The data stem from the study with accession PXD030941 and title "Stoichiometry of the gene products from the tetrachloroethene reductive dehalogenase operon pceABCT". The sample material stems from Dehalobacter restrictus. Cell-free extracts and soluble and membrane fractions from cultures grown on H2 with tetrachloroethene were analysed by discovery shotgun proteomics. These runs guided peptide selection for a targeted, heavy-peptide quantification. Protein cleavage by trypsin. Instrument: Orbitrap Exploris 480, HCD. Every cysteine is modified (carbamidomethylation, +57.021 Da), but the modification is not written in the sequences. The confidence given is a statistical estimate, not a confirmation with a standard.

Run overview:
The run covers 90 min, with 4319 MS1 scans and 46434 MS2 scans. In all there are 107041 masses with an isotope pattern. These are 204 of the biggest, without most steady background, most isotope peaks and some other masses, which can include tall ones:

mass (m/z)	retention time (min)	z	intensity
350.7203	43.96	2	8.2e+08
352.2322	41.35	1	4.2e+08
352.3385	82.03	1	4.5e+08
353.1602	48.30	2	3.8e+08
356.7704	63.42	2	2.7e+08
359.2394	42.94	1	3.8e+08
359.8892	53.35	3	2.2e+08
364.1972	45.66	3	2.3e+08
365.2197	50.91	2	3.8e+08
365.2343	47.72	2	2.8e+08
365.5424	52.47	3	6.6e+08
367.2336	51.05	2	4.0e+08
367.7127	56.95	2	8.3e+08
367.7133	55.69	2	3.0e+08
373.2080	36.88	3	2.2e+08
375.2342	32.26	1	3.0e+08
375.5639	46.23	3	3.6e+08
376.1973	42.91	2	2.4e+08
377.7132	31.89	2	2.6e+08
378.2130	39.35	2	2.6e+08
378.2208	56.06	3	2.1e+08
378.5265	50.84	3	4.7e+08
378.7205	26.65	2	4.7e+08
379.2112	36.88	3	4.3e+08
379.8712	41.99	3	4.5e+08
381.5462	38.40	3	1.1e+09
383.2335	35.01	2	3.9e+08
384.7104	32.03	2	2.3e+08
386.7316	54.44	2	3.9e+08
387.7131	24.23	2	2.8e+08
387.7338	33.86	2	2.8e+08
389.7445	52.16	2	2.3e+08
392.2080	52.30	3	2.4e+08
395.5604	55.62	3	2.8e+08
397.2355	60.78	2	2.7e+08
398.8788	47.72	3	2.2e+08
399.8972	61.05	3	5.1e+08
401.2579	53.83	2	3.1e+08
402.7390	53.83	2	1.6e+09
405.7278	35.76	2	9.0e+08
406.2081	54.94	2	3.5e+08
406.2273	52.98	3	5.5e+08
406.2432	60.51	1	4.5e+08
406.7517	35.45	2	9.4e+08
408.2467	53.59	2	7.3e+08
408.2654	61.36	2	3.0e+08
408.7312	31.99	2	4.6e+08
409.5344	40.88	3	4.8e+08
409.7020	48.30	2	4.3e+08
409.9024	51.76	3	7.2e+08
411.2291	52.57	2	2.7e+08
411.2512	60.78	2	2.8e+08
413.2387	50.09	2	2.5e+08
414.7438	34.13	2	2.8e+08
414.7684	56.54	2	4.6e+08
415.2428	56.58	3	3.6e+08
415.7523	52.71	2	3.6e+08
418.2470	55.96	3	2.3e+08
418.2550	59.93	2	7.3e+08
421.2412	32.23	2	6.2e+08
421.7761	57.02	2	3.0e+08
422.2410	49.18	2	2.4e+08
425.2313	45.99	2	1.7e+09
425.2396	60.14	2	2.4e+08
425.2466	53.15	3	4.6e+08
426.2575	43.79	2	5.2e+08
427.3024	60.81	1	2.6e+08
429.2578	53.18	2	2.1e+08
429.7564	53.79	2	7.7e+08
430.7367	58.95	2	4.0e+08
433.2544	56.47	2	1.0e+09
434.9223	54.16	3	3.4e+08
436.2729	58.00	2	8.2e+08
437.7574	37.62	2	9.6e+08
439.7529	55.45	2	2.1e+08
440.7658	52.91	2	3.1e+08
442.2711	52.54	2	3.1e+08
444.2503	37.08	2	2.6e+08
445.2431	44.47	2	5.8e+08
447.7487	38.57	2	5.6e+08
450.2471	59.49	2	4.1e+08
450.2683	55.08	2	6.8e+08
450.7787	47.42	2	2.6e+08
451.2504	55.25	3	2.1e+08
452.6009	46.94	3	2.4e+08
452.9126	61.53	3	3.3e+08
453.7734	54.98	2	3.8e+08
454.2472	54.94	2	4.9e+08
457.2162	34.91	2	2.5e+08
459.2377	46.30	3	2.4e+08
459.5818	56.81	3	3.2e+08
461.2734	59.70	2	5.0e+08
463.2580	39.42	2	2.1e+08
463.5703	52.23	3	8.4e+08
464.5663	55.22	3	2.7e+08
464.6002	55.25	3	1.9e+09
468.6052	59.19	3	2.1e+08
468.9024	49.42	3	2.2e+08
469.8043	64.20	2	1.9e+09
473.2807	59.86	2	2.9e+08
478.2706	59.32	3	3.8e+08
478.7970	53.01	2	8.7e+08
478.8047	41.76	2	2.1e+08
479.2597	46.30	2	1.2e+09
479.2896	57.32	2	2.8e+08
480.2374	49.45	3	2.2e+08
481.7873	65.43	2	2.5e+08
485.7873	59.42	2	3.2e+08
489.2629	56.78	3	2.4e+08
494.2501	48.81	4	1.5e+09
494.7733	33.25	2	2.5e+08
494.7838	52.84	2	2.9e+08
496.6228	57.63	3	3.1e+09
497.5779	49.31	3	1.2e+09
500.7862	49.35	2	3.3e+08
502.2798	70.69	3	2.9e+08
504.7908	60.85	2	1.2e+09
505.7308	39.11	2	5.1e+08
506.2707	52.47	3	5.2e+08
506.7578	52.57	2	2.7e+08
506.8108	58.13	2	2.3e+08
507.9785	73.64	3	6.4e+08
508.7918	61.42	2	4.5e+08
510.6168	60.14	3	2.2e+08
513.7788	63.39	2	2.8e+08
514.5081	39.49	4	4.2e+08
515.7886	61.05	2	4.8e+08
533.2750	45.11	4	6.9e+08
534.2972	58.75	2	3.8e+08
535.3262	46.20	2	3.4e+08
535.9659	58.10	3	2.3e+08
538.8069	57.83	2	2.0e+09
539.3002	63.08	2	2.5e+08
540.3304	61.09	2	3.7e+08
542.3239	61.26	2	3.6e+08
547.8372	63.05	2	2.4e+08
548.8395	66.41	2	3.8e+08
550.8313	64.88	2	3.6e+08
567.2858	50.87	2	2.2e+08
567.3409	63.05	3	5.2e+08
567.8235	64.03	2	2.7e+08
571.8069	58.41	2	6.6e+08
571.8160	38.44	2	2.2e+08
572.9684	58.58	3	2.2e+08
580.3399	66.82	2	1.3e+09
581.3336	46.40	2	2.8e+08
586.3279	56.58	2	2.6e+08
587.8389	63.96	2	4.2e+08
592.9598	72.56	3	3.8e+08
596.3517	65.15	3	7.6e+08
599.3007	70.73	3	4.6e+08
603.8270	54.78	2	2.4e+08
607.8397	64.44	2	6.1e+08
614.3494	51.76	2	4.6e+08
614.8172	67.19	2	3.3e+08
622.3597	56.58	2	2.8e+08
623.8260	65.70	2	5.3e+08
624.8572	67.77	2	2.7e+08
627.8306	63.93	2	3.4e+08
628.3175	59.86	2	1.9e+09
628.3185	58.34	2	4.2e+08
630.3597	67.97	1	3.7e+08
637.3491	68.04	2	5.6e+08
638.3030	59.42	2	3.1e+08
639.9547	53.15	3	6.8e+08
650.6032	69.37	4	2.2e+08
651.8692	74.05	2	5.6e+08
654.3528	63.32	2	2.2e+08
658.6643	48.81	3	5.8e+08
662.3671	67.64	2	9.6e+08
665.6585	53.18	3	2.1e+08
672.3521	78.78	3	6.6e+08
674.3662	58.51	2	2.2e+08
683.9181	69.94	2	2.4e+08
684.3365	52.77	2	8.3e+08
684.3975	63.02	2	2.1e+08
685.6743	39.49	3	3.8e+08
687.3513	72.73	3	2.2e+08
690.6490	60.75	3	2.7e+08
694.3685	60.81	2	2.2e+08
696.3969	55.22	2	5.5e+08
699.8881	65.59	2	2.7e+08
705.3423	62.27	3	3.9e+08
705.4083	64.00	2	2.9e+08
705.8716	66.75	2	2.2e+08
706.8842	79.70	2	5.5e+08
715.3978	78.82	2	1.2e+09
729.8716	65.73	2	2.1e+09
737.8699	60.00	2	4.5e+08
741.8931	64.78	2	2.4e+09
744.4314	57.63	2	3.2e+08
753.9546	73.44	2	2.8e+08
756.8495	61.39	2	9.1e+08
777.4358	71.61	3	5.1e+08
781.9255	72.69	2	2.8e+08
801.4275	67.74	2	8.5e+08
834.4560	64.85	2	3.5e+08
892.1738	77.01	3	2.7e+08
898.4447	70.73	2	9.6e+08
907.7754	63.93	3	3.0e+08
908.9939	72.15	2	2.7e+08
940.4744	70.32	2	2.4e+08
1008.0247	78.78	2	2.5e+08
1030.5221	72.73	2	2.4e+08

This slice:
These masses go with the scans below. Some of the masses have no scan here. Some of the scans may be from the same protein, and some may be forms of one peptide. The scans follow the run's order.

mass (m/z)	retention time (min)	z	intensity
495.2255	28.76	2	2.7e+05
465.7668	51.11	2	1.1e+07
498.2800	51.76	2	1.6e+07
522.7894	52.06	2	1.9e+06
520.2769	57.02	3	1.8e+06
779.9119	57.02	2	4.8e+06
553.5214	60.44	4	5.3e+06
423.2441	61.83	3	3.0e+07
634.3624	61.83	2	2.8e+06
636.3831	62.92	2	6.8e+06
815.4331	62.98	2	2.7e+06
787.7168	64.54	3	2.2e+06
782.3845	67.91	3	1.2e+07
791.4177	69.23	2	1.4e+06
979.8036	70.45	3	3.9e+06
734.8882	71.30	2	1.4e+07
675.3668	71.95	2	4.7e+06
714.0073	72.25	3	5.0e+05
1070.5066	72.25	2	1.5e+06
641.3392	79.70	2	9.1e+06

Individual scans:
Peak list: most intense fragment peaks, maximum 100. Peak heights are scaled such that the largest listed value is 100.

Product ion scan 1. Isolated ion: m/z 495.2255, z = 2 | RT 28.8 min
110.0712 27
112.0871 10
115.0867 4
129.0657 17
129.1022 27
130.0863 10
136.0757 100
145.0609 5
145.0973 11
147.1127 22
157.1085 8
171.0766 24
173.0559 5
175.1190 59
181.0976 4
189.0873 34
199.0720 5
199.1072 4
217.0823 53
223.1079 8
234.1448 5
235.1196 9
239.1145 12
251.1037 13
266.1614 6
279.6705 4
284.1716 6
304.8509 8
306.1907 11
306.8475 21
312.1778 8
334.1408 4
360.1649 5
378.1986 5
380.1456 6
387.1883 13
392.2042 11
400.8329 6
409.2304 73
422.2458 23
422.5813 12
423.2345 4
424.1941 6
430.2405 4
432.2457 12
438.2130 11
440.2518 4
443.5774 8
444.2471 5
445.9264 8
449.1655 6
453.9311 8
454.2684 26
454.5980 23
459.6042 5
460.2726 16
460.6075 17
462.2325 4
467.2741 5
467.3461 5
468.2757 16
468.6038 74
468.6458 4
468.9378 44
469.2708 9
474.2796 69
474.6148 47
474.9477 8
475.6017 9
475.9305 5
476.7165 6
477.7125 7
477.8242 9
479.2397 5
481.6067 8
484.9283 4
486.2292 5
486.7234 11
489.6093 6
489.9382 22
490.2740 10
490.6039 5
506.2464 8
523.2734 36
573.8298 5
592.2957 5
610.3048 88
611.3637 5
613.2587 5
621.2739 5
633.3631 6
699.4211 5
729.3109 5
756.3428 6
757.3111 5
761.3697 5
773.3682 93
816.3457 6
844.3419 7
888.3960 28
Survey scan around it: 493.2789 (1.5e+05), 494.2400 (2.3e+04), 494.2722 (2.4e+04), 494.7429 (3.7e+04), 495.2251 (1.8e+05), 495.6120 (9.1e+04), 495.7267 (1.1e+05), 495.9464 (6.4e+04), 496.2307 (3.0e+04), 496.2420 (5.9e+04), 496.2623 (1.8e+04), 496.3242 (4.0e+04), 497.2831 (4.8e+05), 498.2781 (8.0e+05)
Interpretation: TDYSNPHR
How sure: 99%
Other candidates: none
Peak assignments:
Imm-Y: 136.0757
y6: 773.3682
y5: 610.3048
y3: 409.2304
y1: 175.1190
b2: 217.0823
y4: 523.2734
a2: 189.0873
y7: 888.3960
Imm-H: 110.0712
internal YS: 251.1037
y6²⁺: 387.1883
y3-NH3: 392.2042
Imm-R-NH3: 112.0871
internal PH: 235.1196
y2: 312.1778
y1-H2O: 157.1085
internal YS-CO: 223.1079
y4-NH3: 506.2464
y6-NH3: 756.3428
b3: 380.1456
b4-H2O: 449.1655
y5-H2O: 592.2957
b2-H2O: 199.0720

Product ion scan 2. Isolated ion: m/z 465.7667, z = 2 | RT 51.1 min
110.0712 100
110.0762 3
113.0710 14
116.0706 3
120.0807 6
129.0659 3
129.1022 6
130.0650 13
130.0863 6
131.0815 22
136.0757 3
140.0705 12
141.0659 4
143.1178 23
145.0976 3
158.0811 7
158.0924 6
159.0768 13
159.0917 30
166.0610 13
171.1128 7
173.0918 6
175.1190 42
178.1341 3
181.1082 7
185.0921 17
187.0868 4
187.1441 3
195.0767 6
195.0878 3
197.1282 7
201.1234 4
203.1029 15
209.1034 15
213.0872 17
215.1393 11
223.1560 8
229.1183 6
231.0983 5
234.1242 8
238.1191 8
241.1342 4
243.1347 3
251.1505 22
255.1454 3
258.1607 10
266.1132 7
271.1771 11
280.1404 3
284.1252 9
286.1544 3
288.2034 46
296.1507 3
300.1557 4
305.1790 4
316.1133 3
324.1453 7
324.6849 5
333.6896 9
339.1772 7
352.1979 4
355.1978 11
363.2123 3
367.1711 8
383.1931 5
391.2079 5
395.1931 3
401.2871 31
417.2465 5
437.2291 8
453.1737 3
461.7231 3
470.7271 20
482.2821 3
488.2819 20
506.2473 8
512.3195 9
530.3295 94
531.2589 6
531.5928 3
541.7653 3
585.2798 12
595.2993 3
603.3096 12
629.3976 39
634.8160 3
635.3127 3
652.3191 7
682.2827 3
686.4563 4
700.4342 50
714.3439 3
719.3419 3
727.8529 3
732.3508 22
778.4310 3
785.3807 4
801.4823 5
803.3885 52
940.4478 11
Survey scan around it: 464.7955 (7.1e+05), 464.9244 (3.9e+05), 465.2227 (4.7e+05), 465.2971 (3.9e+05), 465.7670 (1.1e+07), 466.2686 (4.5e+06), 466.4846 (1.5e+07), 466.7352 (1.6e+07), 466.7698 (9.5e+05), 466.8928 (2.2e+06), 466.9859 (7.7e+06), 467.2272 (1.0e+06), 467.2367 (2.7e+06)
Interpretation: ETAVEIIR
How sure: 99%
Other candidates: none
Peak assignments:
y4: 530.3295
y6: 700.4342
y2: 288.2034
y1: 175.1190
y5: 629.3976
y3: 401.2871
b2-H2O: 213.0872
a2: 203.1029
y2-NH3: 271.1771
y4-H2O: 512.3195
b3-H2O: 284.1252
y1-NH3: 158.0924
b2: 231.0983
y7: 801.4823
b4-H2O: 383.1931
internal AVE: 300.1557
Looks chimeric with: GTLHWVSAAHAEDAEIR, charge 4, m/z 466.48; its peaks: b2 159.0768, y3 417.2465, y4 488.2819, b5 595.2993, y5 603.3096, y6 732.3508, y7 803.3885, y8 940.4478

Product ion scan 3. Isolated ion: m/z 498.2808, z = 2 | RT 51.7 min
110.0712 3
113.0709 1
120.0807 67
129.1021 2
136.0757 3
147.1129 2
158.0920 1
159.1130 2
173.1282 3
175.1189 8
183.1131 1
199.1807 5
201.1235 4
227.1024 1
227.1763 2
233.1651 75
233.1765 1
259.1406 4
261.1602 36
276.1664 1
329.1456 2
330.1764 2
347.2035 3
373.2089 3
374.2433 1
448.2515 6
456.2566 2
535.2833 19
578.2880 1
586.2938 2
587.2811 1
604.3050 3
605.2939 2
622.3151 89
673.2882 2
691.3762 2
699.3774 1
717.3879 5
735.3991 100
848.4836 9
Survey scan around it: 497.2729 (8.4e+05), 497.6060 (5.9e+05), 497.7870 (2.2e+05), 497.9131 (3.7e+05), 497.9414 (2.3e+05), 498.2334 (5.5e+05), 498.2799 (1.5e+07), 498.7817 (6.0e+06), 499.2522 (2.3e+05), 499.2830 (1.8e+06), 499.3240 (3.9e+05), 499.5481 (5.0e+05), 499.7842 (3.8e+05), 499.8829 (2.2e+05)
Interpretation: FLISSTATR
How sure: 99%
Other candidates: none
Peak assignments:
y7: 735.3991
y6: 622.3151
a2: 233.1651
Imm-F: 120.0807
b2: 261.1602
y5: 535.2833
y8: 848.4836
y1: 175.1189
y4: 448.2515
y7-H2O: 717.3879
internal LI-CO: 199.1807
internal IS: 201.1235
y2-NH3: 259.1406
y6-H2O: 604.3050
y3: 347.2035
internal IS-CO: 173.1282
y3-NH3: 330.1764
y6-NH3: 605.2939
internal LI: 227.1763
y1-NH3: 158.0920
internal IS-H2O: 183.1131
y2: 276.1664
b3: 374.2433

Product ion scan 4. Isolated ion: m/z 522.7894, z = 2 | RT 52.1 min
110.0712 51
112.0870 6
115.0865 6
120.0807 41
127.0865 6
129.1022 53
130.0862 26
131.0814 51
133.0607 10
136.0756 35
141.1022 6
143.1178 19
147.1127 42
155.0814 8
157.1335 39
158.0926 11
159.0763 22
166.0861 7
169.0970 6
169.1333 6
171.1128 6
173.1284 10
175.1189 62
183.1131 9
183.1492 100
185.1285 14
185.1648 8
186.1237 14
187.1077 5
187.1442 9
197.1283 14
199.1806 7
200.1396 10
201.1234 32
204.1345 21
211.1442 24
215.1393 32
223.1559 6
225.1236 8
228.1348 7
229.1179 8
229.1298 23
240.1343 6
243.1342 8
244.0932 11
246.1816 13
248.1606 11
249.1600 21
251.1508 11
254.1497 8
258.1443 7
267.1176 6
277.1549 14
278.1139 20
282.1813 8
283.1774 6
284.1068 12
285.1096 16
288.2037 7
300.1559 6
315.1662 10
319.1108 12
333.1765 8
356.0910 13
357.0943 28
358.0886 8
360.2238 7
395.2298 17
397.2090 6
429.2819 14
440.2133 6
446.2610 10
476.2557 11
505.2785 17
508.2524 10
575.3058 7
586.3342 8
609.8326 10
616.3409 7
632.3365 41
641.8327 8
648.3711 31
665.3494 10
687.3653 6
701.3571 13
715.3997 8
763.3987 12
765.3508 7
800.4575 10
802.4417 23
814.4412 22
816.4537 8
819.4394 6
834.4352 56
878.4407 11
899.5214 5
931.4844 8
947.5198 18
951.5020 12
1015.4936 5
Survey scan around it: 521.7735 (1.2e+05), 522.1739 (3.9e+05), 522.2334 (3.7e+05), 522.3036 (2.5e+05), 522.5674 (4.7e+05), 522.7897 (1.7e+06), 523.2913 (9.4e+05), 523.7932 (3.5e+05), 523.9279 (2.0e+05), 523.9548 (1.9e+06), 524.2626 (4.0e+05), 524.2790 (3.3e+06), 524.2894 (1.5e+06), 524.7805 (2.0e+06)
Interpretation: PIADGPVFTK
How sure: 99%
Other candidates: none
Peak assignments:
a2: 183.1492
y8: 834.4352
y1-H2O: 129.1022
y1: 147.1127
Imm-F: 120.0807
b7-H2O: 632.3365
y6: 648.3711
y1-NH3: 130.0862
b2: 211.1442
y9: 947.5198
y3: 395.2298
y7: 763.3987
internal ADG: 244.0932
y2: 248.1606
b3: 282.1813
internal GPV: 254.1497
internal IAD: 300.1559
b4: 397.2090

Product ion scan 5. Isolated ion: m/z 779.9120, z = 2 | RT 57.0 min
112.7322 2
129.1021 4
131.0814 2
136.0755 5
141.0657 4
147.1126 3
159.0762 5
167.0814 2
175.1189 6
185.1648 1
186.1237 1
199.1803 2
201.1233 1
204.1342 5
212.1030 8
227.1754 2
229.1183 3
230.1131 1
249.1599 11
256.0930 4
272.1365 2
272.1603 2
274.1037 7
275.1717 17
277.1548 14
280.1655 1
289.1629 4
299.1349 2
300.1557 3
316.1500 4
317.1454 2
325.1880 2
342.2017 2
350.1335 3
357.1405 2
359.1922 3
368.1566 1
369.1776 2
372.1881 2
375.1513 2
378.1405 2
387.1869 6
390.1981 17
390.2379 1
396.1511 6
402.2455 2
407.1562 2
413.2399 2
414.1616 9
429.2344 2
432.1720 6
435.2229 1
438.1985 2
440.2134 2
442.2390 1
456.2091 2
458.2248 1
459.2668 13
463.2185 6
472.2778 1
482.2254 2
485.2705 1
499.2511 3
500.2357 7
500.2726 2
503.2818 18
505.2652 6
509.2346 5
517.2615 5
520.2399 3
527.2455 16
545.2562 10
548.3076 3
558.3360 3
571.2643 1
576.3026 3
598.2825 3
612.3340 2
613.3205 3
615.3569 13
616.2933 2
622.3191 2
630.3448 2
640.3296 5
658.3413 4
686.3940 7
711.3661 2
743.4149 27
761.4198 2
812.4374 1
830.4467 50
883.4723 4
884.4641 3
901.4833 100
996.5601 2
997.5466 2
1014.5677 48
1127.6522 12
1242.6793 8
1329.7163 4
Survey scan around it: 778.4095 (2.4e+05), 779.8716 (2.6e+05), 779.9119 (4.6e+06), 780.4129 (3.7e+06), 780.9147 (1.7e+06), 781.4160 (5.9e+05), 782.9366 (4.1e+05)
Interpretation: GTASDLIASGAGVGINR
How sure: 99%
Other candidates: none
Peak assignments:
y10: 901.4833
y9: 830.4467
y11: 1014.5677
y8: 743.4149
b6-H2O: 527.2455
y6: 615.3569
y4: 459.2668
y12: 1127.6522
b6: 545.2562
b5-H2O: 414.1616
b3-H2O: 212.1030
y13: 1242.6793
y7: 686.3940
internal ASD: 274.1037
internal ASDL: 387.1869
y1: 175.1189
b5: 432.1720
b7-H2O: 640.3296
a6: 517.2615
b2: 159.0762
internal SDL: 316.1500
y2: 289.1629
y10-H2O: 883.4723
y14: 1329.7163
b2-H2O: 141.0657
b7: 658.3413
internal ASD-H2O: 256.0930
y10-NH3: 884.4641
internal DL: 229.1183
y5: 558.3360
internal DLI: 342.2017
b4: 317.1454
b4-H2O: 299.1349
internal LI-CO: 199.1803
a7: 630.3448
a2: 131.0814
y11-H2O: 996.5601
b8-H2O: 711.3661
internal LI: 227.1754
internal SDLI: 429.2344
y11-NH3: 997.5466
internal TASD: 375.1513
y3: 402.2455
internal DLIA: 413.2399
y2-NH3: 272.1365
internal IAS: 272.1603
y4-NH3: 442.2390
y9-H2O: 812.4374
internal DL-CO: 201.1233
b3: 230.1131

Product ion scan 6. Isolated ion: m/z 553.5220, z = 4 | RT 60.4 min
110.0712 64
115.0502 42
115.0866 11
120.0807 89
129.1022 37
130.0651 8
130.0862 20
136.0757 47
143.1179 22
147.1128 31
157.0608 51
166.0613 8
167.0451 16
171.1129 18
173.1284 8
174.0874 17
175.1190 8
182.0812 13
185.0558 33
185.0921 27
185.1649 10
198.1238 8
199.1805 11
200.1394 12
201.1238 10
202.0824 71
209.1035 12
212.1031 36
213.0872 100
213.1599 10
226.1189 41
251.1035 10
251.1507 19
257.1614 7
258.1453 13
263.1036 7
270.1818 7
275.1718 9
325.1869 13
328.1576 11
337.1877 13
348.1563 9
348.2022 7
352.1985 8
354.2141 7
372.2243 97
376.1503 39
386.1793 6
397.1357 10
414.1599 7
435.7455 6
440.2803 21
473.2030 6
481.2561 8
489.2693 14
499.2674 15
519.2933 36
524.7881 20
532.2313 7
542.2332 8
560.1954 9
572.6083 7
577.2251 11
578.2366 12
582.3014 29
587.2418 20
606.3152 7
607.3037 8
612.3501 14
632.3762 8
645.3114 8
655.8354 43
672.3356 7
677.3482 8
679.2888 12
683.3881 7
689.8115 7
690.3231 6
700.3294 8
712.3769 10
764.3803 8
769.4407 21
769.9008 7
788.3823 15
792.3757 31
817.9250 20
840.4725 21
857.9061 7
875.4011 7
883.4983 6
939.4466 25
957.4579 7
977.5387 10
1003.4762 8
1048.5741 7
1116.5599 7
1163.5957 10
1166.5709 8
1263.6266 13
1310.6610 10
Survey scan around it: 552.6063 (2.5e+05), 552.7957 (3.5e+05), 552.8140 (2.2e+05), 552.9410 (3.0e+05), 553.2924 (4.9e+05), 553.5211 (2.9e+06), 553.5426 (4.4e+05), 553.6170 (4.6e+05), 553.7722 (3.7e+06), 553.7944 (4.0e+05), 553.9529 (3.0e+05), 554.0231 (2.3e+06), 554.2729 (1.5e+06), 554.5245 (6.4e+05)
Interpretation: SNPDYPNIFDAHAHIFPQK
How sure: 99%
Other candidates: none
Peak assignments:
internal PD: 213.0872
y3: 372.2243
Imm-F: 120.0807
b2: 202.0824
Imm-H: 110.0712
Imm-Y: 136.0757
y11²⁺: 655.8354
internal PQ: 226.1189
internal PDY: 376.1503
y1-H2O: 129.1022
internal NP: 212.1031
y4: 519.2933
b2-NH3: 185.0558
y1: 147.1128
y10²⁺: 582.3014
internal PD-CO: 185.0921
y7: 840.4725
y6: 769.4407
y14²⁺: 817.9250
y1-NH3: 130.0862
y9²⁺: 524.7881
internal PDYPN: 587.2418
internal HI: 251.1507
a2: 174.0874
y8²⁺: 489.2693
y2-NH3: 258.1453
internal PNI: 325.1869
internal AH: 209.1035
b5: 577.2251
b4-NH3: 397.1357
y8: 977.5387
y11: 1310.6610
y10: 1163.5957
y12²⁺: 712.3769
b5-NH3: 560.1954
y2: 275.1718
y5: 632.3762
internal PDYPNI: 700.3294
internal PQ-CO: 198.1238
internal FD: 263.1036
y9: 1048.5741
y3-H2O: 354.2141
y2-H2O: 257.1614
b4: 414.1599
internal PDYP: 473.2030

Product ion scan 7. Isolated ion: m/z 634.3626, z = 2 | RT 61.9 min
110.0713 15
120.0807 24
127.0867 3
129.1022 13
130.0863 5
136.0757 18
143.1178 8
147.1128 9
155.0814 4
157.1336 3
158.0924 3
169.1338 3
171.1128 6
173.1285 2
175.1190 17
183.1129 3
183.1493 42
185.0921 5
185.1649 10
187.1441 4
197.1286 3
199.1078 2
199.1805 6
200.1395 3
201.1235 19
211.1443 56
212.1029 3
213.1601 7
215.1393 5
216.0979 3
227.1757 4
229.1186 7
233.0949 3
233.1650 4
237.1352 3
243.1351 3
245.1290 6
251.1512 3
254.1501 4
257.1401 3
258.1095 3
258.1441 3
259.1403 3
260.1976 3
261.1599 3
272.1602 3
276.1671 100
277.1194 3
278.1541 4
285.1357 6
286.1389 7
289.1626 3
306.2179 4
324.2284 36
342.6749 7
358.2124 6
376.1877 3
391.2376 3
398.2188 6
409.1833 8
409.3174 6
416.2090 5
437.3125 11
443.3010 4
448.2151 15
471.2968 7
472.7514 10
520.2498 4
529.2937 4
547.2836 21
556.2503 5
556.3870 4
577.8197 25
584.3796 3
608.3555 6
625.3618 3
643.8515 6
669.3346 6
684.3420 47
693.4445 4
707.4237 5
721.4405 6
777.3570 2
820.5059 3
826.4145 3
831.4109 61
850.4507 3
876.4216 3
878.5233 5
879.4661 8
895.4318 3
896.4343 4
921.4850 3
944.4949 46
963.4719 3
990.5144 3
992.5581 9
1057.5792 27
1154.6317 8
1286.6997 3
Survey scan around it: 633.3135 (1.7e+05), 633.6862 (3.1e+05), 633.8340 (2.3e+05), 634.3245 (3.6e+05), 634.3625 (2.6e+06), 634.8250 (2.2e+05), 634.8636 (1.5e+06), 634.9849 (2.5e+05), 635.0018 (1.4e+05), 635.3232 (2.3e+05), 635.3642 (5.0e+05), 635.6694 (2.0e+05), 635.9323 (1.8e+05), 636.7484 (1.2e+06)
Interpretation: LPILFHVGDTR
How sure: 99%
Other candidates: none
Peak assignments:
y2: 276.1671
y7: 831.4109
b2: 211.1443
y6: 684.3420
y8: 944.4949
a2: 183.1493
b3: 324.2284
y9: 1057.5792
y10²⁺: 577.8197
Imm-F: 120.0807
y5: 547.2836
y1: 175.1190
y4: 448.2151
Imm-H: 110.0713
b4: 437.3125
y8²⁺: 472.7514
b9: 992.5581
internal HVGD: 409.1833
y10: 1154.6317
internal PILF: 471.2968
y6²⁺: 342.6749
internal LFH: 398.2188
internal PILFH: 608.3555
a4: 409.3174
internal IL-CO: 199.1805
b6: 721.4405
internal FH: 285.1357
internal PILFHV: 707.4237
y7²⁺: 416.2090
b3-H2O: 306.2179
y9²⁺: 529.2937
internal IL: 227.1757
a6: 693.4445
a5: 556.3870
internal LF-CO: 233.1650
y1-NH3: 158.0924
internal HV: 237.1352
b7: 820.5059
b5: 584.3796
internal LF: 261.1599
precursor-H2O²⁺: 625.3618
y2-NH3: 259.1403
internal FH-CO: 257.1401

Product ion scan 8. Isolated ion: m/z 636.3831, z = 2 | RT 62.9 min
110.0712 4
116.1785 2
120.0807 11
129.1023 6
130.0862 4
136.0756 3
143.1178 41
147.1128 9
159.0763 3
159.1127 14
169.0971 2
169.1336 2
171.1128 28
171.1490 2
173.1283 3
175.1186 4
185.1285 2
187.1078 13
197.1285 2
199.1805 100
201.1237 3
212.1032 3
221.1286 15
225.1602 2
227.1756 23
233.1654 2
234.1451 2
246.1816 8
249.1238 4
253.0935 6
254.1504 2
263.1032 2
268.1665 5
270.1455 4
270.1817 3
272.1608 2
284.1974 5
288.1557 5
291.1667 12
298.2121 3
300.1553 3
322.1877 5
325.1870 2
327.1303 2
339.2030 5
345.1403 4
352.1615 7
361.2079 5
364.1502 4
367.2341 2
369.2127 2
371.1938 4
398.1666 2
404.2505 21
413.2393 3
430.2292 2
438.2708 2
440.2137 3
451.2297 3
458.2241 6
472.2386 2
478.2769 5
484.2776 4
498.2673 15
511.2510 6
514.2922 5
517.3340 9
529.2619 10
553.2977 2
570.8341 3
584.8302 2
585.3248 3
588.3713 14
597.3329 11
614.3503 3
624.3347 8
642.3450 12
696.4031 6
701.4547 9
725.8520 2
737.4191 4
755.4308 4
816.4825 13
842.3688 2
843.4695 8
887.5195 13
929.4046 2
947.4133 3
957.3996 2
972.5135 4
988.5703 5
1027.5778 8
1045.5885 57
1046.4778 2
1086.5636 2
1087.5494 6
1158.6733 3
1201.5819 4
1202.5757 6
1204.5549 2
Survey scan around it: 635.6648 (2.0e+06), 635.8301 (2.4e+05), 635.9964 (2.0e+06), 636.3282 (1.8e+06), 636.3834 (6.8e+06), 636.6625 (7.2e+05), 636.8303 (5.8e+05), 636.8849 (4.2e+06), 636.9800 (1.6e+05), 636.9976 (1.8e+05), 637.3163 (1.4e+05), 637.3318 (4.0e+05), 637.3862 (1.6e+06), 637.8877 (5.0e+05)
Interpretation: LIGTADIAIIGSK
How sure: 99%
Other candidates: none
Peak assignments:
a2: 199.1805
y11: 1045.5885
b2: 227.1756
y4: 404.2505
y6: 588.3713
y9: 887.5195
y8: 816.4825
y3: 291.1667
y5: 517.3340
y7: 701.4547
y1: 147.1128
y11-H2O: 1027.5778
y1-H2O: 129.1023
y10: 988.5703
y11-H2O²⁺: 514.2922
b3: 284.1974
b8-H2O: 737.4191
b8: 755.4308
internal GTAD: 345.1403
y1-NH3: 130.0862
internal ADIA: 371.1938
internal GT: 159.0763
internal ADI: 300.1553
y12: 1158.6733
internal DIAI: 413.2393
y12-H2O²⁺: 570.8341
internal IAI: 298.2121
y2: 234.1451
internal IA: 185.1285
internal IGT-H2O: 254.1504
b6-H2O: 553.2977
b4-H2O: 367.2341
internal IGT: 272.1608
b5-H2O: 438.2708
Looks chimeric with: AVVSVTFDNEFVVHDVK, charge 3, m/z 635.66; its peaks: b2 171.1128, y2 246.1816, b3 270.1817, y3 361.2079, y4 498.2673, y5 597.3329, y6 696.4031, y7 843.4695, y8 972.5135, y9 1086.5636, y10 1201.5819

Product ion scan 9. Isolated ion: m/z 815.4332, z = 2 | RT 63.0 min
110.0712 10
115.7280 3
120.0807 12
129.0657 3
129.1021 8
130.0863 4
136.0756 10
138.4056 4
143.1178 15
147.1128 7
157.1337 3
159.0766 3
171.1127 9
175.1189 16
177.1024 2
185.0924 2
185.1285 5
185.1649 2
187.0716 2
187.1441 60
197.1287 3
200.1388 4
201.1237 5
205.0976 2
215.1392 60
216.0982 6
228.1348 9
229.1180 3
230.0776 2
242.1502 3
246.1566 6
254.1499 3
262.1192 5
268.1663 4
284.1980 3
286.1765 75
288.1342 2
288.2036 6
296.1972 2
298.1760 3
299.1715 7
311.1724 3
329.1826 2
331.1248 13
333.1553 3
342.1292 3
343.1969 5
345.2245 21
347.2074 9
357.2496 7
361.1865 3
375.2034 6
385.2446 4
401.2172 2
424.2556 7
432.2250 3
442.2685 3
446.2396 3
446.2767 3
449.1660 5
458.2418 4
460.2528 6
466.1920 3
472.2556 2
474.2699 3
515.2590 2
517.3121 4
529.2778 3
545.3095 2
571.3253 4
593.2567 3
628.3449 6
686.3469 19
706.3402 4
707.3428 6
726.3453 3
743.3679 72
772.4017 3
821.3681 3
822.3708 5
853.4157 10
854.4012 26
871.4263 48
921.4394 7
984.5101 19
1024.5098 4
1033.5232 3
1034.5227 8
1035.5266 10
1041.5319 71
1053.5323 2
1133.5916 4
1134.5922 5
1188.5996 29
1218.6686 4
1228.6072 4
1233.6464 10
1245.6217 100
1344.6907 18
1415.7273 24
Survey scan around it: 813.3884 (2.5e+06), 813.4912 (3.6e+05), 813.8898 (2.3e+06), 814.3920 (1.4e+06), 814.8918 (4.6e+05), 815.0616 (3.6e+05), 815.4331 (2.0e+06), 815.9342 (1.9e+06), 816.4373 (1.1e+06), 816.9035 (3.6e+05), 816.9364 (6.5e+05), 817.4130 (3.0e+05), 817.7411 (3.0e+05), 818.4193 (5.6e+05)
Interpretation: TIAVGFGIQGPEDVAR
How sure: 99%
Other candidates: none
Peak assignments:
y12: 1245.6217
b3: 286.1765
y7: 743.3679
y10: 1041.5319
b2: 215.1392
a2: 187.1441
y8: 871.4263
y11: 1188.5996
y8-NH3: 854.4012
y14: 1415.7273
y3: 345.2245
y6: 686.3469
y9: 984.5101
y13: 1344.6907
y1: 175.1189
internal AV-CO: 143.1178
Imm-F: 120.0807
y8-H2O: 853.4157
internal AVG: 228.1348
internal AV: 171.1127
internal GIQ: 299.1715
a4: 357.2496
b5-H2O: 424.2556
y4: 460.2528
y2: 246.1566
internal AVGF: 375.2034
b7-H2O: 628.3449
internal GFG: 262.1192
internal IA: 185.1285
b6-H2O: 571.3253
b4: 385.2446
b3-H2O: 268.1663
y10-NH3: 1024.5098
internal IA-CO: 157.1337
internal FGIQ: 446.2396
internal VGFG: 361.1865
b5: 442.2685
internal IQ: 242.1502
internal PED: 342.1292
b2-H2O: 197.1287
y7-NH3: 726.3453
internal IAV: 284.1980
internal GF-CO: 177.1024
internal GF: 205.0976

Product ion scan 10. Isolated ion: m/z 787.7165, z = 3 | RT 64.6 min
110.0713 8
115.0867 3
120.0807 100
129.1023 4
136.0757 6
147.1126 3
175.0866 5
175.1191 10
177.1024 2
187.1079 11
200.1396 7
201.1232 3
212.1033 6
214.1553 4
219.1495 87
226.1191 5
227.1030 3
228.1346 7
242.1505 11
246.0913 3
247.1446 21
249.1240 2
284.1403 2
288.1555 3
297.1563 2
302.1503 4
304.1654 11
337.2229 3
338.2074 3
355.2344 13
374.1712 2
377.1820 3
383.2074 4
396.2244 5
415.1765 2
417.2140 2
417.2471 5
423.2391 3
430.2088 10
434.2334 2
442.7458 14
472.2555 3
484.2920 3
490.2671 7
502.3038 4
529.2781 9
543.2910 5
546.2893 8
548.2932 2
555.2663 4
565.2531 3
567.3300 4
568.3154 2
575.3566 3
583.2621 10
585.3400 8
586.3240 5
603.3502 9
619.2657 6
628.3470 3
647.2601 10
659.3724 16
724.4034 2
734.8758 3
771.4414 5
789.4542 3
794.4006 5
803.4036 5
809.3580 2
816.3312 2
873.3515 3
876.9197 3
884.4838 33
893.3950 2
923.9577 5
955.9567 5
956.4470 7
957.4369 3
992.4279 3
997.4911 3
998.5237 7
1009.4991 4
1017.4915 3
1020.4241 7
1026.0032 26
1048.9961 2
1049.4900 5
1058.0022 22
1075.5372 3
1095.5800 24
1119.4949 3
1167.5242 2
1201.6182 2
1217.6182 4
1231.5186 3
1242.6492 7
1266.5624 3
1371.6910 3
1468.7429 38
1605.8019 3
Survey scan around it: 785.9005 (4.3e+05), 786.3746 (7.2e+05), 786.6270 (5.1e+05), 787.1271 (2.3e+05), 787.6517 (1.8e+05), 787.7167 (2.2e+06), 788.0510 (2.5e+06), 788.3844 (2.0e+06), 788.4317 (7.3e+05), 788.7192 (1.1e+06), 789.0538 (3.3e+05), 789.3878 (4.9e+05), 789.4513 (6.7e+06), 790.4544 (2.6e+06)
Interpretation: FVGFGTM[Oxidation]HPEFPNPQLEIER
How sure: 99%
Other candidates: none
Peak assignments:
Imm-F: 120.0807
a2: 219.1495
y12: 1468.7429
y7: 884.4838
y18-CH4SO²⁺: 1026.0032
y9: 1095.5800
y18²⁺: 1058.0022
b2: 247.1446
y5: 659.3724
y7²⁺: 442.7458
internal QL: 242.1505
b3: 304.1654
y1: 175.1191
y4: 546.2893
Imm-H: 110.0713
y10: 1242.6492
y8: 998.5237
internal PN: 212.1033
y13²⁺: 803.4036
y3: 417.2471
y16²⁺: 955.9567
y16-CH4SO²⁺: 923.9577
internal PQ: 226.1191
y18-NH3²⁺: 1049.4900
y13-H2O²⁺: 794.4006
internal QL-CO: 214.1553
b11: 1266.5624
internal PE: 227.1030
y11: 1371.6910
y14²⁺: 876.9197
y13: 1605.8019
y12²⁺: 734.8758
b10: 1119.4949
y9²⁺: 548.2932
y7-NH3²⁺: 434.2334
internal PEF: 374.1712
y18-H2O²⁺: 1048.9961
b8: 893.3950

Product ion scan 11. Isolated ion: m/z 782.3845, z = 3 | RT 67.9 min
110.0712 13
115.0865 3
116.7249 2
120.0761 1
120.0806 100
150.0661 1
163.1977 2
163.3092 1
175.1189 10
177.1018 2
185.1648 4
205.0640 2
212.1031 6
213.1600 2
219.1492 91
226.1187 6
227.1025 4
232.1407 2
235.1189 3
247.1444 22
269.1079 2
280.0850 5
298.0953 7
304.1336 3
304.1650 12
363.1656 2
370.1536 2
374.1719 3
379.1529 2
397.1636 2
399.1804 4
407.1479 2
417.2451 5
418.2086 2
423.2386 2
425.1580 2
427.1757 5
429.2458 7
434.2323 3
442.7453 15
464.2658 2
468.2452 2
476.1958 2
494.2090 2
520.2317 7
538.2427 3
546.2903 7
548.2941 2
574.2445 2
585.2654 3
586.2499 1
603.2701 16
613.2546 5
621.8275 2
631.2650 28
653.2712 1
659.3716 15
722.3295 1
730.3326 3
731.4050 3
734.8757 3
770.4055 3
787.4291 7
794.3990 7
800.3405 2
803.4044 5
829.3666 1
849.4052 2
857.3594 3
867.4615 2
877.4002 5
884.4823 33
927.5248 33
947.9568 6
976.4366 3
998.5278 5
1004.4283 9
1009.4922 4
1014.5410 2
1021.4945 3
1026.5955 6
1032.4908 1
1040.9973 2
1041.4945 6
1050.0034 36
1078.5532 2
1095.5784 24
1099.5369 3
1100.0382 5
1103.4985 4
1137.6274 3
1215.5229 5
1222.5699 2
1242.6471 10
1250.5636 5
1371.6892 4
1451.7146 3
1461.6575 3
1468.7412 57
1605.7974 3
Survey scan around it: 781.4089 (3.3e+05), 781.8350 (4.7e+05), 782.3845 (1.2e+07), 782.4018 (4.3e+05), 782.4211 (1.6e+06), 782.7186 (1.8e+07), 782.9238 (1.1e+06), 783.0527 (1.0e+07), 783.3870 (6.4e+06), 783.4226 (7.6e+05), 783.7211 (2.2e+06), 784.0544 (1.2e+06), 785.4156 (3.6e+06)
Relative to scan 10, the neutral mass is about 16.00 Da lighter. The peaks in common include scan 10's y9, y9²⁺, y10, y11, y12, y12²⁺, y13 and y13²⁺. Shifted by that mass, divided by the ion's charge: that scan's b8 to 877.4002, b10 to 1103.4985, b11 to 1250.5636, y16²⁺ to 947.9568, y18²⁺ to 1050.0034.
Interpretation: FVGFGTMHPEFPNPQLEIER
How sure: 99%
Other candidates: none
Peak assignments:
Imm-F: 120.0806
a2: 219.1492
y12: 1468.7412
y18²⁺: 1050.0034
y7: 884.4823
y9: 1095.5784
b2: 247.1444
y5: 659.3716
y7²⁺: 442.7453
Imm-H: 110.0712
b3: 304.1650
y10: 1242.6471
y1: 175.1189
y4: 546.2903
y6: 787.4291
y13-H2O²⁺: 794.3990
y18-NH3²⁺: 1041.4945
internal PQ: 226.1187
y16²⁺: 947.9568
internal PN: 212.1031
y8: 998.5278
y13²⁺: 803.4044
y19²⁺ iso1: 1100.0382
internal GTMH: 427.1757
y3: 417.2451
b8: 877.4002
b11: 1250.5636
b10: 1103.4985
y11: 1371.6892
internal PE: 227.1025
b13: 1461.6575
y19²⁺: 1099.5369
y13: 1605.7974
y12-NH3: 1451.7146
internal PEF: 374.1719
y7-NH3²⁺: 434.2323
y12²⁺: 734.8757
b18²⁺: 1021.4945
internal PEFPN: 585.2654
internal HP: 235.1189
y6-NH3: 770.4055
y18-H2O²⁺: 1040.9973
internal MH: 269.1079
y9²⁺: 548.2941
y7-NH3: 867.4615
a11: 1222.5699
internal GFGT: 363.1656
a8: 849.4052
y10²⁺: 621.8275
internal TMH: 370.1536
y9-NH3: 1078.5532
internal PQLE: 468.2452
b7-H2O: 722.3295

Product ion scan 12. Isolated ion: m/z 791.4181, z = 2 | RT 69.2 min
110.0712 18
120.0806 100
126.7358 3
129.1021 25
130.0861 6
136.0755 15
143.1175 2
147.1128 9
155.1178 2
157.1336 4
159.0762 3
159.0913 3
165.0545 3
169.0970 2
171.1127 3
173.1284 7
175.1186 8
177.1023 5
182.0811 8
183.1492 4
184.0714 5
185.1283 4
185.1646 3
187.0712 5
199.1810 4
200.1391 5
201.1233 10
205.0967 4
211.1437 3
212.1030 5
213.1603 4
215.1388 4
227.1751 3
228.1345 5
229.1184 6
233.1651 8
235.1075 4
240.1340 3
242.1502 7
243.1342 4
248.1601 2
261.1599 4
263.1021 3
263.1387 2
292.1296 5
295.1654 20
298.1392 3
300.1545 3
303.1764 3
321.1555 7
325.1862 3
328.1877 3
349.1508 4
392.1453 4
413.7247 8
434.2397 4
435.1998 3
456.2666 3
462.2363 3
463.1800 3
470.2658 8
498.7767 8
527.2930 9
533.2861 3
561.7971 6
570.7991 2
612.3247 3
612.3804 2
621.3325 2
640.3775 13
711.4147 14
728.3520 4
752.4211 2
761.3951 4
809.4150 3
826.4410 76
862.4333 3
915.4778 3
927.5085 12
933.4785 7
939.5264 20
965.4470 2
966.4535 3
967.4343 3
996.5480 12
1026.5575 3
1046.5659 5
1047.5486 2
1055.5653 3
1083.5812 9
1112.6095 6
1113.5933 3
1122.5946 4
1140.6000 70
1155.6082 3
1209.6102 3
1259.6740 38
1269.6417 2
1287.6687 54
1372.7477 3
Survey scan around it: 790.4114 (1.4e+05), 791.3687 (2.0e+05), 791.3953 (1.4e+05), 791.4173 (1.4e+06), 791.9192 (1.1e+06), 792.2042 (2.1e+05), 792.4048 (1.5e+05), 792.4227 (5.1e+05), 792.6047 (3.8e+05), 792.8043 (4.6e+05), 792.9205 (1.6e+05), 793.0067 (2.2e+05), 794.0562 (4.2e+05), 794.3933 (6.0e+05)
Interpretation: RLQEIADIGSGFIY
How sure: 99%
Other candidates: none
Peak assignments:
Imm-F: 120.0806
b7: 826.4410
b11: 1140.6000
b12: 1287.6687
a12: 1259.6740
b8: 939.5264
y2: 295.1654
Imm-Y: 136.0755
b6: 711.4147
b5: 640.3775
b9: 996.5480
internal DI-CO: 201.1233
b10: 1083.5812
b4: 527.2930
b8²⁺: 470.2658
b9²⁺: 498.7767
internal FI-CO: 233.1651
b7²⁺: 413.7247
y1: 182.0811
internal LQ: 242.1502
b11-H2O²⁺: 561.7971
internal DI: 229.1184
a11: 1112.6095
internal GF-CO: 177.1023
internal SGF: 292.1296
internal AD: 187.0712
internal FI: 261.1599
internal GSGF: 349.1508
b11-H2O: 1122.5946
internal IA-CO: 157.1336
internal EI-CO: 215.1388
internal IA: 185.1283
internal EI: 243.1342
internal GF: 205.0967
b10-H2O²⁺: 533.2861
internal IG: 171.1127
b7-NH3: 809.4150
internal IAD: 300.1545
internal AD-CO: 159.0762
a5: 612.3804
internal IG-CO: 143.1175
b11²⁺: 570.7991

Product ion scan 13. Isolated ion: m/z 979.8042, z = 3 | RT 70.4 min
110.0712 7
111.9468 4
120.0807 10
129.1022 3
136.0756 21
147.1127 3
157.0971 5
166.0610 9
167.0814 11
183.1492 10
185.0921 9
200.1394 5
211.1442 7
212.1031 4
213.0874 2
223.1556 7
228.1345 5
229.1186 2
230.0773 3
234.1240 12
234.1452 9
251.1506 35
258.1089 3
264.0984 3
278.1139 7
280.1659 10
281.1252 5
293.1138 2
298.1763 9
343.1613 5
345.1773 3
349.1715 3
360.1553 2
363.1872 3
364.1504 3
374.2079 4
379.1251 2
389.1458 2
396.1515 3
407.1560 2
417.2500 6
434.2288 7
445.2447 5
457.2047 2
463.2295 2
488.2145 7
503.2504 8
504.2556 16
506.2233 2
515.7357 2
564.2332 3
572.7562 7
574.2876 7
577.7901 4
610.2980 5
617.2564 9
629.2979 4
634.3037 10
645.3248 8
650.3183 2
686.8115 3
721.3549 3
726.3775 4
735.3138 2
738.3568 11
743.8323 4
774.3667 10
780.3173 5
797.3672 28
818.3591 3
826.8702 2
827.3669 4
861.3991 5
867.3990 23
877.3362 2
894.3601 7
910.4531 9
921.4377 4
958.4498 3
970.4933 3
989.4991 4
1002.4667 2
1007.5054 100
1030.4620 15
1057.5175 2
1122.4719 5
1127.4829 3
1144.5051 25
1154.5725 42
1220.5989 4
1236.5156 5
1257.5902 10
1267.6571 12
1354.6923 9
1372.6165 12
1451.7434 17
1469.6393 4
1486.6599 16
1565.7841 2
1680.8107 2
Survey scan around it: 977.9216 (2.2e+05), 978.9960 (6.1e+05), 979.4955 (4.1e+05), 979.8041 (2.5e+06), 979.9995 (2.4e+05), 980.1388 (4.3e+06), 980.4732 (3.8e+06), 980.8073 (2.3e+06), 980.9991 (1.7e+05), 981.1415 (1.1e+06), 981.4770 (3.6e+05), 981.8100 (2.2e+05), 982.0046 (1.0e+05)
Interpretation: LHPDFQEYNIDNPSLFPIYEAAESK
How sure: 99%
Other candidates: none
Peak assignments:
y9: 1007.5054
y10: 1154.5725
b2: 251.1506
y7: 797.3672
b9: 1144.5051
b7: 867.3990
Imm-Y: 136.0756
y13: 1451.7434
b12: 1486.6599
y9²⁺: 504.2556
b8: 1030.4620
y11: 1267.6571
b11: 1372.6165
internal PS-H2O: 167.0814
b6: 738.3568
Imm-F: 120.0807
internal PI-CO: 183.1492
y6: 634.3037
internal PSL-H2O: 280.1659
b10: 1257.5902
internal PDFQE: 617.2564
internal PSL: 298.1763
internal PS: 185.0921
y2: 234.1452
y8: 910.4531
y12: 1354.6923
internal PIYEAA: 645.3248
internal PIYE: 503.2504
b9²⁺: 572.7562
Imm-H: 110.0712
internal PIYEA: 574.2876
y4: 434.2288
internal YN: 278.1139
internal PDFQ: 488.2145
internal PI: 211.1442
a2: 223.1556
internal PDFQEY: 780.3173
internal NID: 343.1613
internal NI: 228.1345
internal NI-CO: 200.1394
b5: 610.2980
internal PS-CO: 157.0971
internal PSLF: 445.2447
internal PIY: 374.2079
y9-H2O: 989.4991
b12-NH3: 1469.6393
b10²⁺: 629.2979
y13²⁺: 726.3775
b12²⁺: 743.8323
y10²⁺: 577.7901
internal NP: 212.1031
b14-NH3²⁺: 827.3669
y1: 147.1127
y1-H2O: 129.1022
internal DN: 230.0773
internal YEA: 364.1504
internal QE: 258.1089
y3: 363.1872
y3-H2O: 345.1773
b9-NH3: 1127.4829
b11²⁺: 686.8115
b4: 463.2295
internal PDF: 360.1553
a8: 1002.4667
b12-NH3²⁺: 735.3138
internal ID: 229.1186
b14-H2O²⁺: 826.8702
internal EY: 293.1138
internal PD: 213.0874
b8²⁺: 515.7357
internal NIDN: 457.2047
internal EYN-H2O: 389.1458
y14: 1565.7841
internal EYN: 407.1560
internal YNID: 506.2233
y15: 1680.8107

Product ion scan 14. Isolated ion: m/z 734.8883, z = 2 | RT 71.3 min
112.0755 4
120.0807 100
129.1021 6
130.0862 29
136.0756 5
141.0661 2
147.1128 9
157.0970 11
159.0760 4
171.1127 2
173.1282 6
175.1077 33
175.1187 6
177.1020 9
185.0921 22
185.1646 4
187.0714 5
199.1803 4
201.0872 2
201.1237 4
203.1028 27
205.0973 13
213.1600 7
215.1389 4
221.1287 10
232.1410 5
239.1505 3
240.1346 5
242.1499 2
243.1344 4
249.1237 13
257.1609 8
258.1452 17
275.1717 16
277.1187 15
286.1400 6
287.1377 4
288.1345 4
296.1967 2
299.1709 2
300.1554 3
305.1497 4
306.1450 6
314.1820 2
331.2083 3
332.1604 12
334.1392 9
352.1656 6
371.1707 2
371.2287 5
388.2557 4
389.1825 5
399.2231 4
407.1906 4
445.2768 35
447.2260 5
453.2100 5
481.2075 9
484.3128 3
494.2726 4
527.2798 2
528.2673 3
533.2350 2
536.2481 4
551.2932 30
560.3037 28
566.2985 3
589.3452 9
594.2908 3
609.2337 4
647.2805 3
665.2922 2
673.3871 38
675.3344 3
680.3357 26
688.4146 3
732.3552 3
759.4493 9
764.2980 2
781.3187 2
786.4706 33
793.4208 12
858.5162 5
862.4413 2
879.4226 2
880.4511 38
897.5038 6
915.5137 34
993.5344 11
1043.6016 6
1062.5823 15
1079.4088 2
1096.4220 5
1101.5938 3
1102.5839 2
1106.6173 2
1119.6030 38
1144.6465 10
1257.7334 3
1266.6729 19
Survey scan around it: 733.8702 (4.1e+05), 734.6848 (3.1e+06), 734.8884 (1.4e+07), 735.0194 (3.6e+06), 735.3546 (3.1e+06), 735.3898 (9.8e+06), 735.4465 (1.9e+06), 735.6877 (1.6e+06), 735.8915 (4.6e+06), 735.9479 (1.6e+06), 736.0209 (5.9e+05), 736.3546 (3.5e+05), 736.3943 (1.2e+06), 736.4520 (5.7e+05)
Interpretation: TTFGFEILDGIQK
How sure: 99%
Other candidates: none
Peak assignments:
Imm-F: 120.0807
y6: 673.3871
y10: 1119.6030
y4: 445.2768
y8: 915.5137
a2: 175.1077
y7: 786.4706
y1-NH3: 130.0862
y5: 560.3037
b2: 203.1028
b2-H2O: 185.0921
y11: 1266.6729
y2-NH3: 258.1452
y2: 275.1717
y9: 1062.5823
internal FG: 205.0973
internal TF: 249.1237
b3-H2O: 332.1604
internal TF-CO: 221.1287
internal FG-CO: 177.1020
internal GFE: 334.1392
internal FGFE: 481.2075
y1: 147.1128
y2-H2O: 257.1609
internal FGF: 352.1656
internal TFG: 306.1450
y8-H2O: 897.5038
internal LDG: 286.1400
y1-H2O: 129.1021
internal TFGF: 453.2100
y3-NH3: 371.2287
internal GFEI: 447.2260
b4-H2O: 389.1825
internal ILDG: 399.2231
internal EI: 243.1344
b4: 407.1906
internal TFG-H2O: 288.1345
y3: 388.2557
internal EI-CO: 215.1389
b5-H2O: 536.2481
y10-H2O: 1101.5938
b6-H2O: 665.2922
y10-NH3: 1102.5839
internal GI: 171.1127
internal GIQ: 299.1709
internal IQ: 242.1499
Looks chimeric with: FESNMTAEGELISLEGYVGR, charge 3, m/z 734.68; its peaks: y1 175.1187, y2 232.1410, b2 277.1187, y3 331.2083, y4 494.2726, y5 551.2932, b5 609.2337, y6 680.3357, b7 781.3187, y7 793.4208, y8 880.4511, y9 993.5344, b10 1096.4220, y10 1106.6173

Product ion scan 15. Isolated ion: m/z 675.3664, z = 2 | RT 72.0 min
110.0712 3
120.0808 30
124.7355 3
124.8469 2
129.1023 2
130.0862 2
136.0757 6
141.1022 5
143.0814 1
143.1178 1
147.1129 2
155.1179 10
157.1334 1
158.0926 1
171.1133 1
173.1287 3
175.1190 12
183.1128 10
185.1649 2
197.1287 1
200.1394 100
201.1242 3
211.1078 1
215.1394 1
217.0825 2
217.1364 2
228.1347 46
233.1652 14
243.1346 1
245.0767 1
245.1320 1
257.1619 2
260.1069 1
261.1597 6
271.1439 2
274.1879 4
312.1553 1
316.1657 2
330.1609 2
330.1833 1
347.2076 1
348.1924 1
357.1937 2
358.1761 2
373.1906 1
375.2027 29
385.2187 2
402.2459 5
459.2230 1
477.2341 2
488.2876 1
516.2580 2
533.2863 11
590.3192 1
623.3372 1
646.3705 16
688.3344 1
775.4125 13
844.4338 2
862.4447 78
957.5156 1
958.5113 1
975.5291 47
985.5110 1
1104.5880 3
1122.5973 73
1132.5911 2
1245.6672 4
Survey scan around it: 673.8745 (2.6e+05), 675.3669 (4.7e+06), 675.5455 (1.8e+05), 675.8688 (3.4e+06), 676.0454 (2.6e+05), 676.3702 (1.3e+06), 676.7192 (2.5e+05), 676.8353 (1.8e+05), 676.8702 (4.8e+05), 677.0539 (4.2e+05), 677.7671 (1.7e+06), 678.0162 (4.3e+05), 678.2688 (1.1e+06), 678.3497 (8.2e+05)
Interpretation: NIFISELMQVR
How sure: 99%
Other candidates: none
Peak assignments:
a2: 200.1394
y7: 862.4447
y9: 1122.5973
y8: 975.5291
b2: 228.1347
Imm-F: 120.0808
b3: 375.2027
y5: 646.3705
internal IF-CO: 233.1652
y6: 775.4125
y1: 175.1190
y4: 533.2863
internal IS-H2O: 183.1128
internal IF: 261.1597
y3: 402.2459
y2: 274.1879
internal IS: 201.1242
internal IS-CO: 173.1287
y9-H2O: 1104.5880
y3-NH3: 385.2187
b3-NH3: 358.1761
y7-H2O: 844.4338
b3-H2O: 357.1937
internal SE: 217.0825
internal FISE: 477.2341
y4-NH3: 516.2580
internal LM-CO: 217.1364
y2-NH3: 257.1619
internal FIS-H2O: 330.1833
internal FIS: 348.1924
y1-NH3: 158.0926
b2-NH3: 211.1078
y8-NH3: 958.5113
internal MQ: 260.1069
y8-H2O: 957.5156
internal EL: 243.1346
a3: 347.2076
internal EL-CO: 215.1394
b4: 488.2876
internal LM: 245.1320
internal LMQ: 373.1906

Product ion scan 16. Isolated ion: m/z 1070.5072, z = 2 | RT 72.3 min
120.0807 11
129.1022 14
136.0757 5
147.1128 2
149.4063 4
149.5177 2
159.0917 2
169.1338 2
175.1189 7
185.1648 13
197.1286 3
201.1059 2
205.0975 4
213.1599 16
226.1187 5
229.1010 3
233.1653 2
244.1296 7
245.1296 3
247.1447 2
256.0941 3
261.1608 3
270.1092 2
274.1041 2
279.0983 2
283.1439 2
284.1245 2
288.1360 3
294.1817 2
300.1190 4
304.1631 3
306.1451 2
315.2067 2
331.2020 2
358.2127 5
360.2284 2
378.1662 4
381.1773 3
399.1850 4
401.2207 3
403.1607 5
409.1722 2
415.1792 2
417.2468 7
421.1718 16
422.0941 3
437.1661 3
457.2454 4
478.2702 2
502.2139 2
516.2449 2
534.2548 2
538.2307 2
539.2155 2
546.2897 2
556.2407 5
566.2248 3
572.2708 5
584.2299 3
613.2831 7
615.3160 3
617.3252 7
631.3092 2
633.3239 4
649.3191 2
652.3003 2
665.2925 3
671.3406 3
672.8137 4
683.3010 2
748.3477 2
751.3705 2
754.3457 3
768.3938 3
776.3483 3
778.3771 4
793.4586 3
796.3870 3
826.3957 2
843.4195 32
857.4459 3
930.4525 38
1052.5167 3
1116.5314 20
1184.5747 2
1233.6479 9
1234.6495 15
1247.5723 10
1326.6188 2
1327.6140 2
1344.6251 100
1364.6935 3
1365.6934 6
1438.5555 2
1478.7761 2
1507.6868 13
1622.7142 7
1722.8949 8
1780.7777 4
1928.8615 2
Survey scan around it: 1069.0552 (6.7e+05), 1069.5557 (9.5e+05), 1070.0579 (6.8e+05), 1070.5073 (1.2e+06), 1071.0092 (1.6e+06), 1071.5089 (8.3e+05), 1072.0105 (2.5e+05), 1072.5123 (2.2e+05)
Interpretation: VLFGTDYPMWSPEAELER
How sure: 99%
Other candidates: none
Peak assignments:
y11: 1344.6251
y8: 930.4525
y7: 843.4195
y9: 1116.5314
internal FGTD: 421.1718
b2: 213.1599
y12: 1507.6868
a2: 185.1648
Imm-F: 120.0807
y10: 1247.5723
y5: 617.3252
y1: 175.1189
y13: 1622.7142
b4: 417.2468
Imm-Y: 136.0757
y11²⁺: 672.8137
b6: 633.3239
y15: 1780.7777
internal FG: 205.0975
b7-H2O: 778.3771
internal FGT-H2O: 288.1360
internal PM: 229.1010
internal LF: 261.1608
y2: 304.1631
b6-H2O: 615.3160
internal GTDY: 437.1661
internal GTD-H2O: 256.0941
b7: 796.3870
y12²⁺: 754.3457
a7: 768.3938
internal FGT: 306.1451
internal PMW: 415.1792
y11-H2O iso1: 1327.6140
internal PMWS: 502.2139
y11-H2O: 1326.6188
b3: 360.2284
internal GTD: 274.1041
y7-NH3: 826.3957
internal DY: 279.0983
y4: 546.2897
internal LF-CO: 233.1653
internal PM-CO: 201.1059
Imm-W: 159.0917

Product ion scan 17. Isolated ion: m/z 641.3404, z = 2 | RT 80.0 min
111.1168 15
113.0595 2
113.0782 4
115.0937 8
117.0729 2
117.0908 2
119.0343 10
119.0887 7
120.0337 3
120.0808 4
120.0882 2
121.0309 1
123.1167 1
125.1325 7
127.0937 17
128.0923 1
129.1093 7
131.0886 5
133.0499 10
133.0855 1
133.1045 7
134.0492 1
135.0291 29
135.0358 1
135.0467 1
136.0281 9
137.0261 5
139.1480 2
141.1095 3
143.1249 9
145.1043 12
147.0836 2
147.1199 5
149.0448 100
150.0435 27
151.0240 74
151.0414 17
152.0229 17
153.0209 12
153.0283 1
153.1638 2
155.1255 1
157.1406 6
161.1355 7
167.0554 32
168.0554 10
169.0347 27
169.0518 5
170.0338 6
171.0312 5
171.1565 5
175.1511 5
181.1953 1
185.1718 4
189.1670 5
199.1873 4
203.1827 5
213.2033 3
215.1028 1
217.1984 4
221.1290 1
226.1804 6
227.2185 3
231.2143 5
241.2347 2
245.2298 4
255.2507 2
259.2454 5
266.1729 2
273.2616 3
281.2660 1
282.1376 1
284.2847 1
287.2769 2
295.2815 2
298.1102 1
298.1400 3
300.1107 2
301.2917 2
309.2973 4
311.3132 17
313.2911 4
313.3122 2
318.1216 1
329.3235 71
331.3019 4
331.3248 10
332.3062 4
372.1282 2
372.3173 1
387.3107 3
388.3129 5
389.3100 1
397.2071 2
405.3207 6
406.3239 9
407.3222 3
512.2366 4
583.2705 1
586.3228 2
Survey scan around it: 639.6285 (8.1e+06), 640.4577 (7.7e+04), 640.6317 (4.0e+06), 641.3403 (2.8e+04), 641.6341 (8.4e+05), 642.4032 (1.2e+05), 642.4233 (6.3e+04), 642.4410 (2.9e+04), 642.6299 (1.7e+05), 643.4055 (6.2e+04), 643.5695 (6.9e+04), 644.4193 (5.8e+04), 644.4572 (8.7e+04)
Interpretation: unidentified

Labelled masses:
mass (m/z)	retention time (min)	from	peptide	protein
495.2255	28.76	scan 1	TDYSNPHR	Amidohydrolase family protein (A0A857DG61)
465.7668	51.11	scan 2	ETAVEIIR	Amidohydrolase family protein (A0A857DG61)
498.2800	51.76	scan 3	FLISSTATR	Amidohydrolase family protein (A0A857DG61)
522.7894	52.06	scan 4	PIADGPVFTK	trpA
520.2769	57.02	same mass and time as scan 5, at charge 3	GTASDLIASGAGVGINR	Amidohydrolase family protein (A0A857DG61)
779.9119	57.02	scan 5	GTASDLIASGAGVGINR	Amidohydrolase family protein (A0A857DG61)
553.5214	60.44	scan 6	SNPDYPNIFDAHAHIFPQK	Amidohydrolase family protein (A0A857DG61)
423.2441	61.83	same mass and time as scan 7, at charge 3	LPILFHVGDTR	Amidohydrolase family protein (A0A857DG61)
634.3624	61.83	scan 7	LPILFHVGDTR	Amidohydrolase family protein (A0A857DG61)
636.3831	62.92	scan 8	LIGTADIAIIGSK	trpA
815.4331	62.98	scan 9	TIAVGFGIQGPEDVAR	trpA
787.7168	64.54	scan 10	FVGFGTM[Oxidation]HPEFPNPQLEIER	Amidohydrolase family protein (A0A857DG61)
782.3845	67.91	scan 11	FVGFGTMHPEFPNPQLEIER	Amidohydrolase family protein (A0A857DG61)
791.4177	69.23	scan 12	RLQEIADIGSGFIY	trpA
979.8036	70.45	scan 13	LHPDFQEYNIDNPSLFPIYEAAESK	Amidohydrolase family protein (A0A857DG61)
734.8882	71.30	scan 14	TTFGFEILDGIQK	trpA
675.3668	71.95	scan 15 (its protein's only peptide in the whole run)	NIFISELMQVR	CarD family transcriptional regulator (A0A857DHR7) (rests on one peptide)
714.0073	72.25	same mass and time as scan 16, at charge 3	VLFGTDYPMWSPEAELER	Amidohydrolase family protein (A0A857DG61)
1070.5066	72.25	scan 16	VLFGTDYPMWSPEAELER	Amidohydrolase family protein (A0A857DG61)
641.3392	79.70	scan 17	not assigned	-

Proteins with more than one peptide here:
- Scans 1, 2, 3, 5, 6, 7, 10, 11, 13 and 16: 9 peptides of Amidohydrolase family protein (GQ588_02675, A0A857DG61). These scans cover residues 2-20, 45-70, 90-109, 120-163, 213-220 and 227-244 of its 271 residues.
- Scans 4, 8, 9, 12 and 14: 5 peptides of Tryptophan synthase alpha chain (trpA, A0A857DGK5). These scans cover residues 56-65, 160-173, 185-197 and 205-233 of its 260 residues.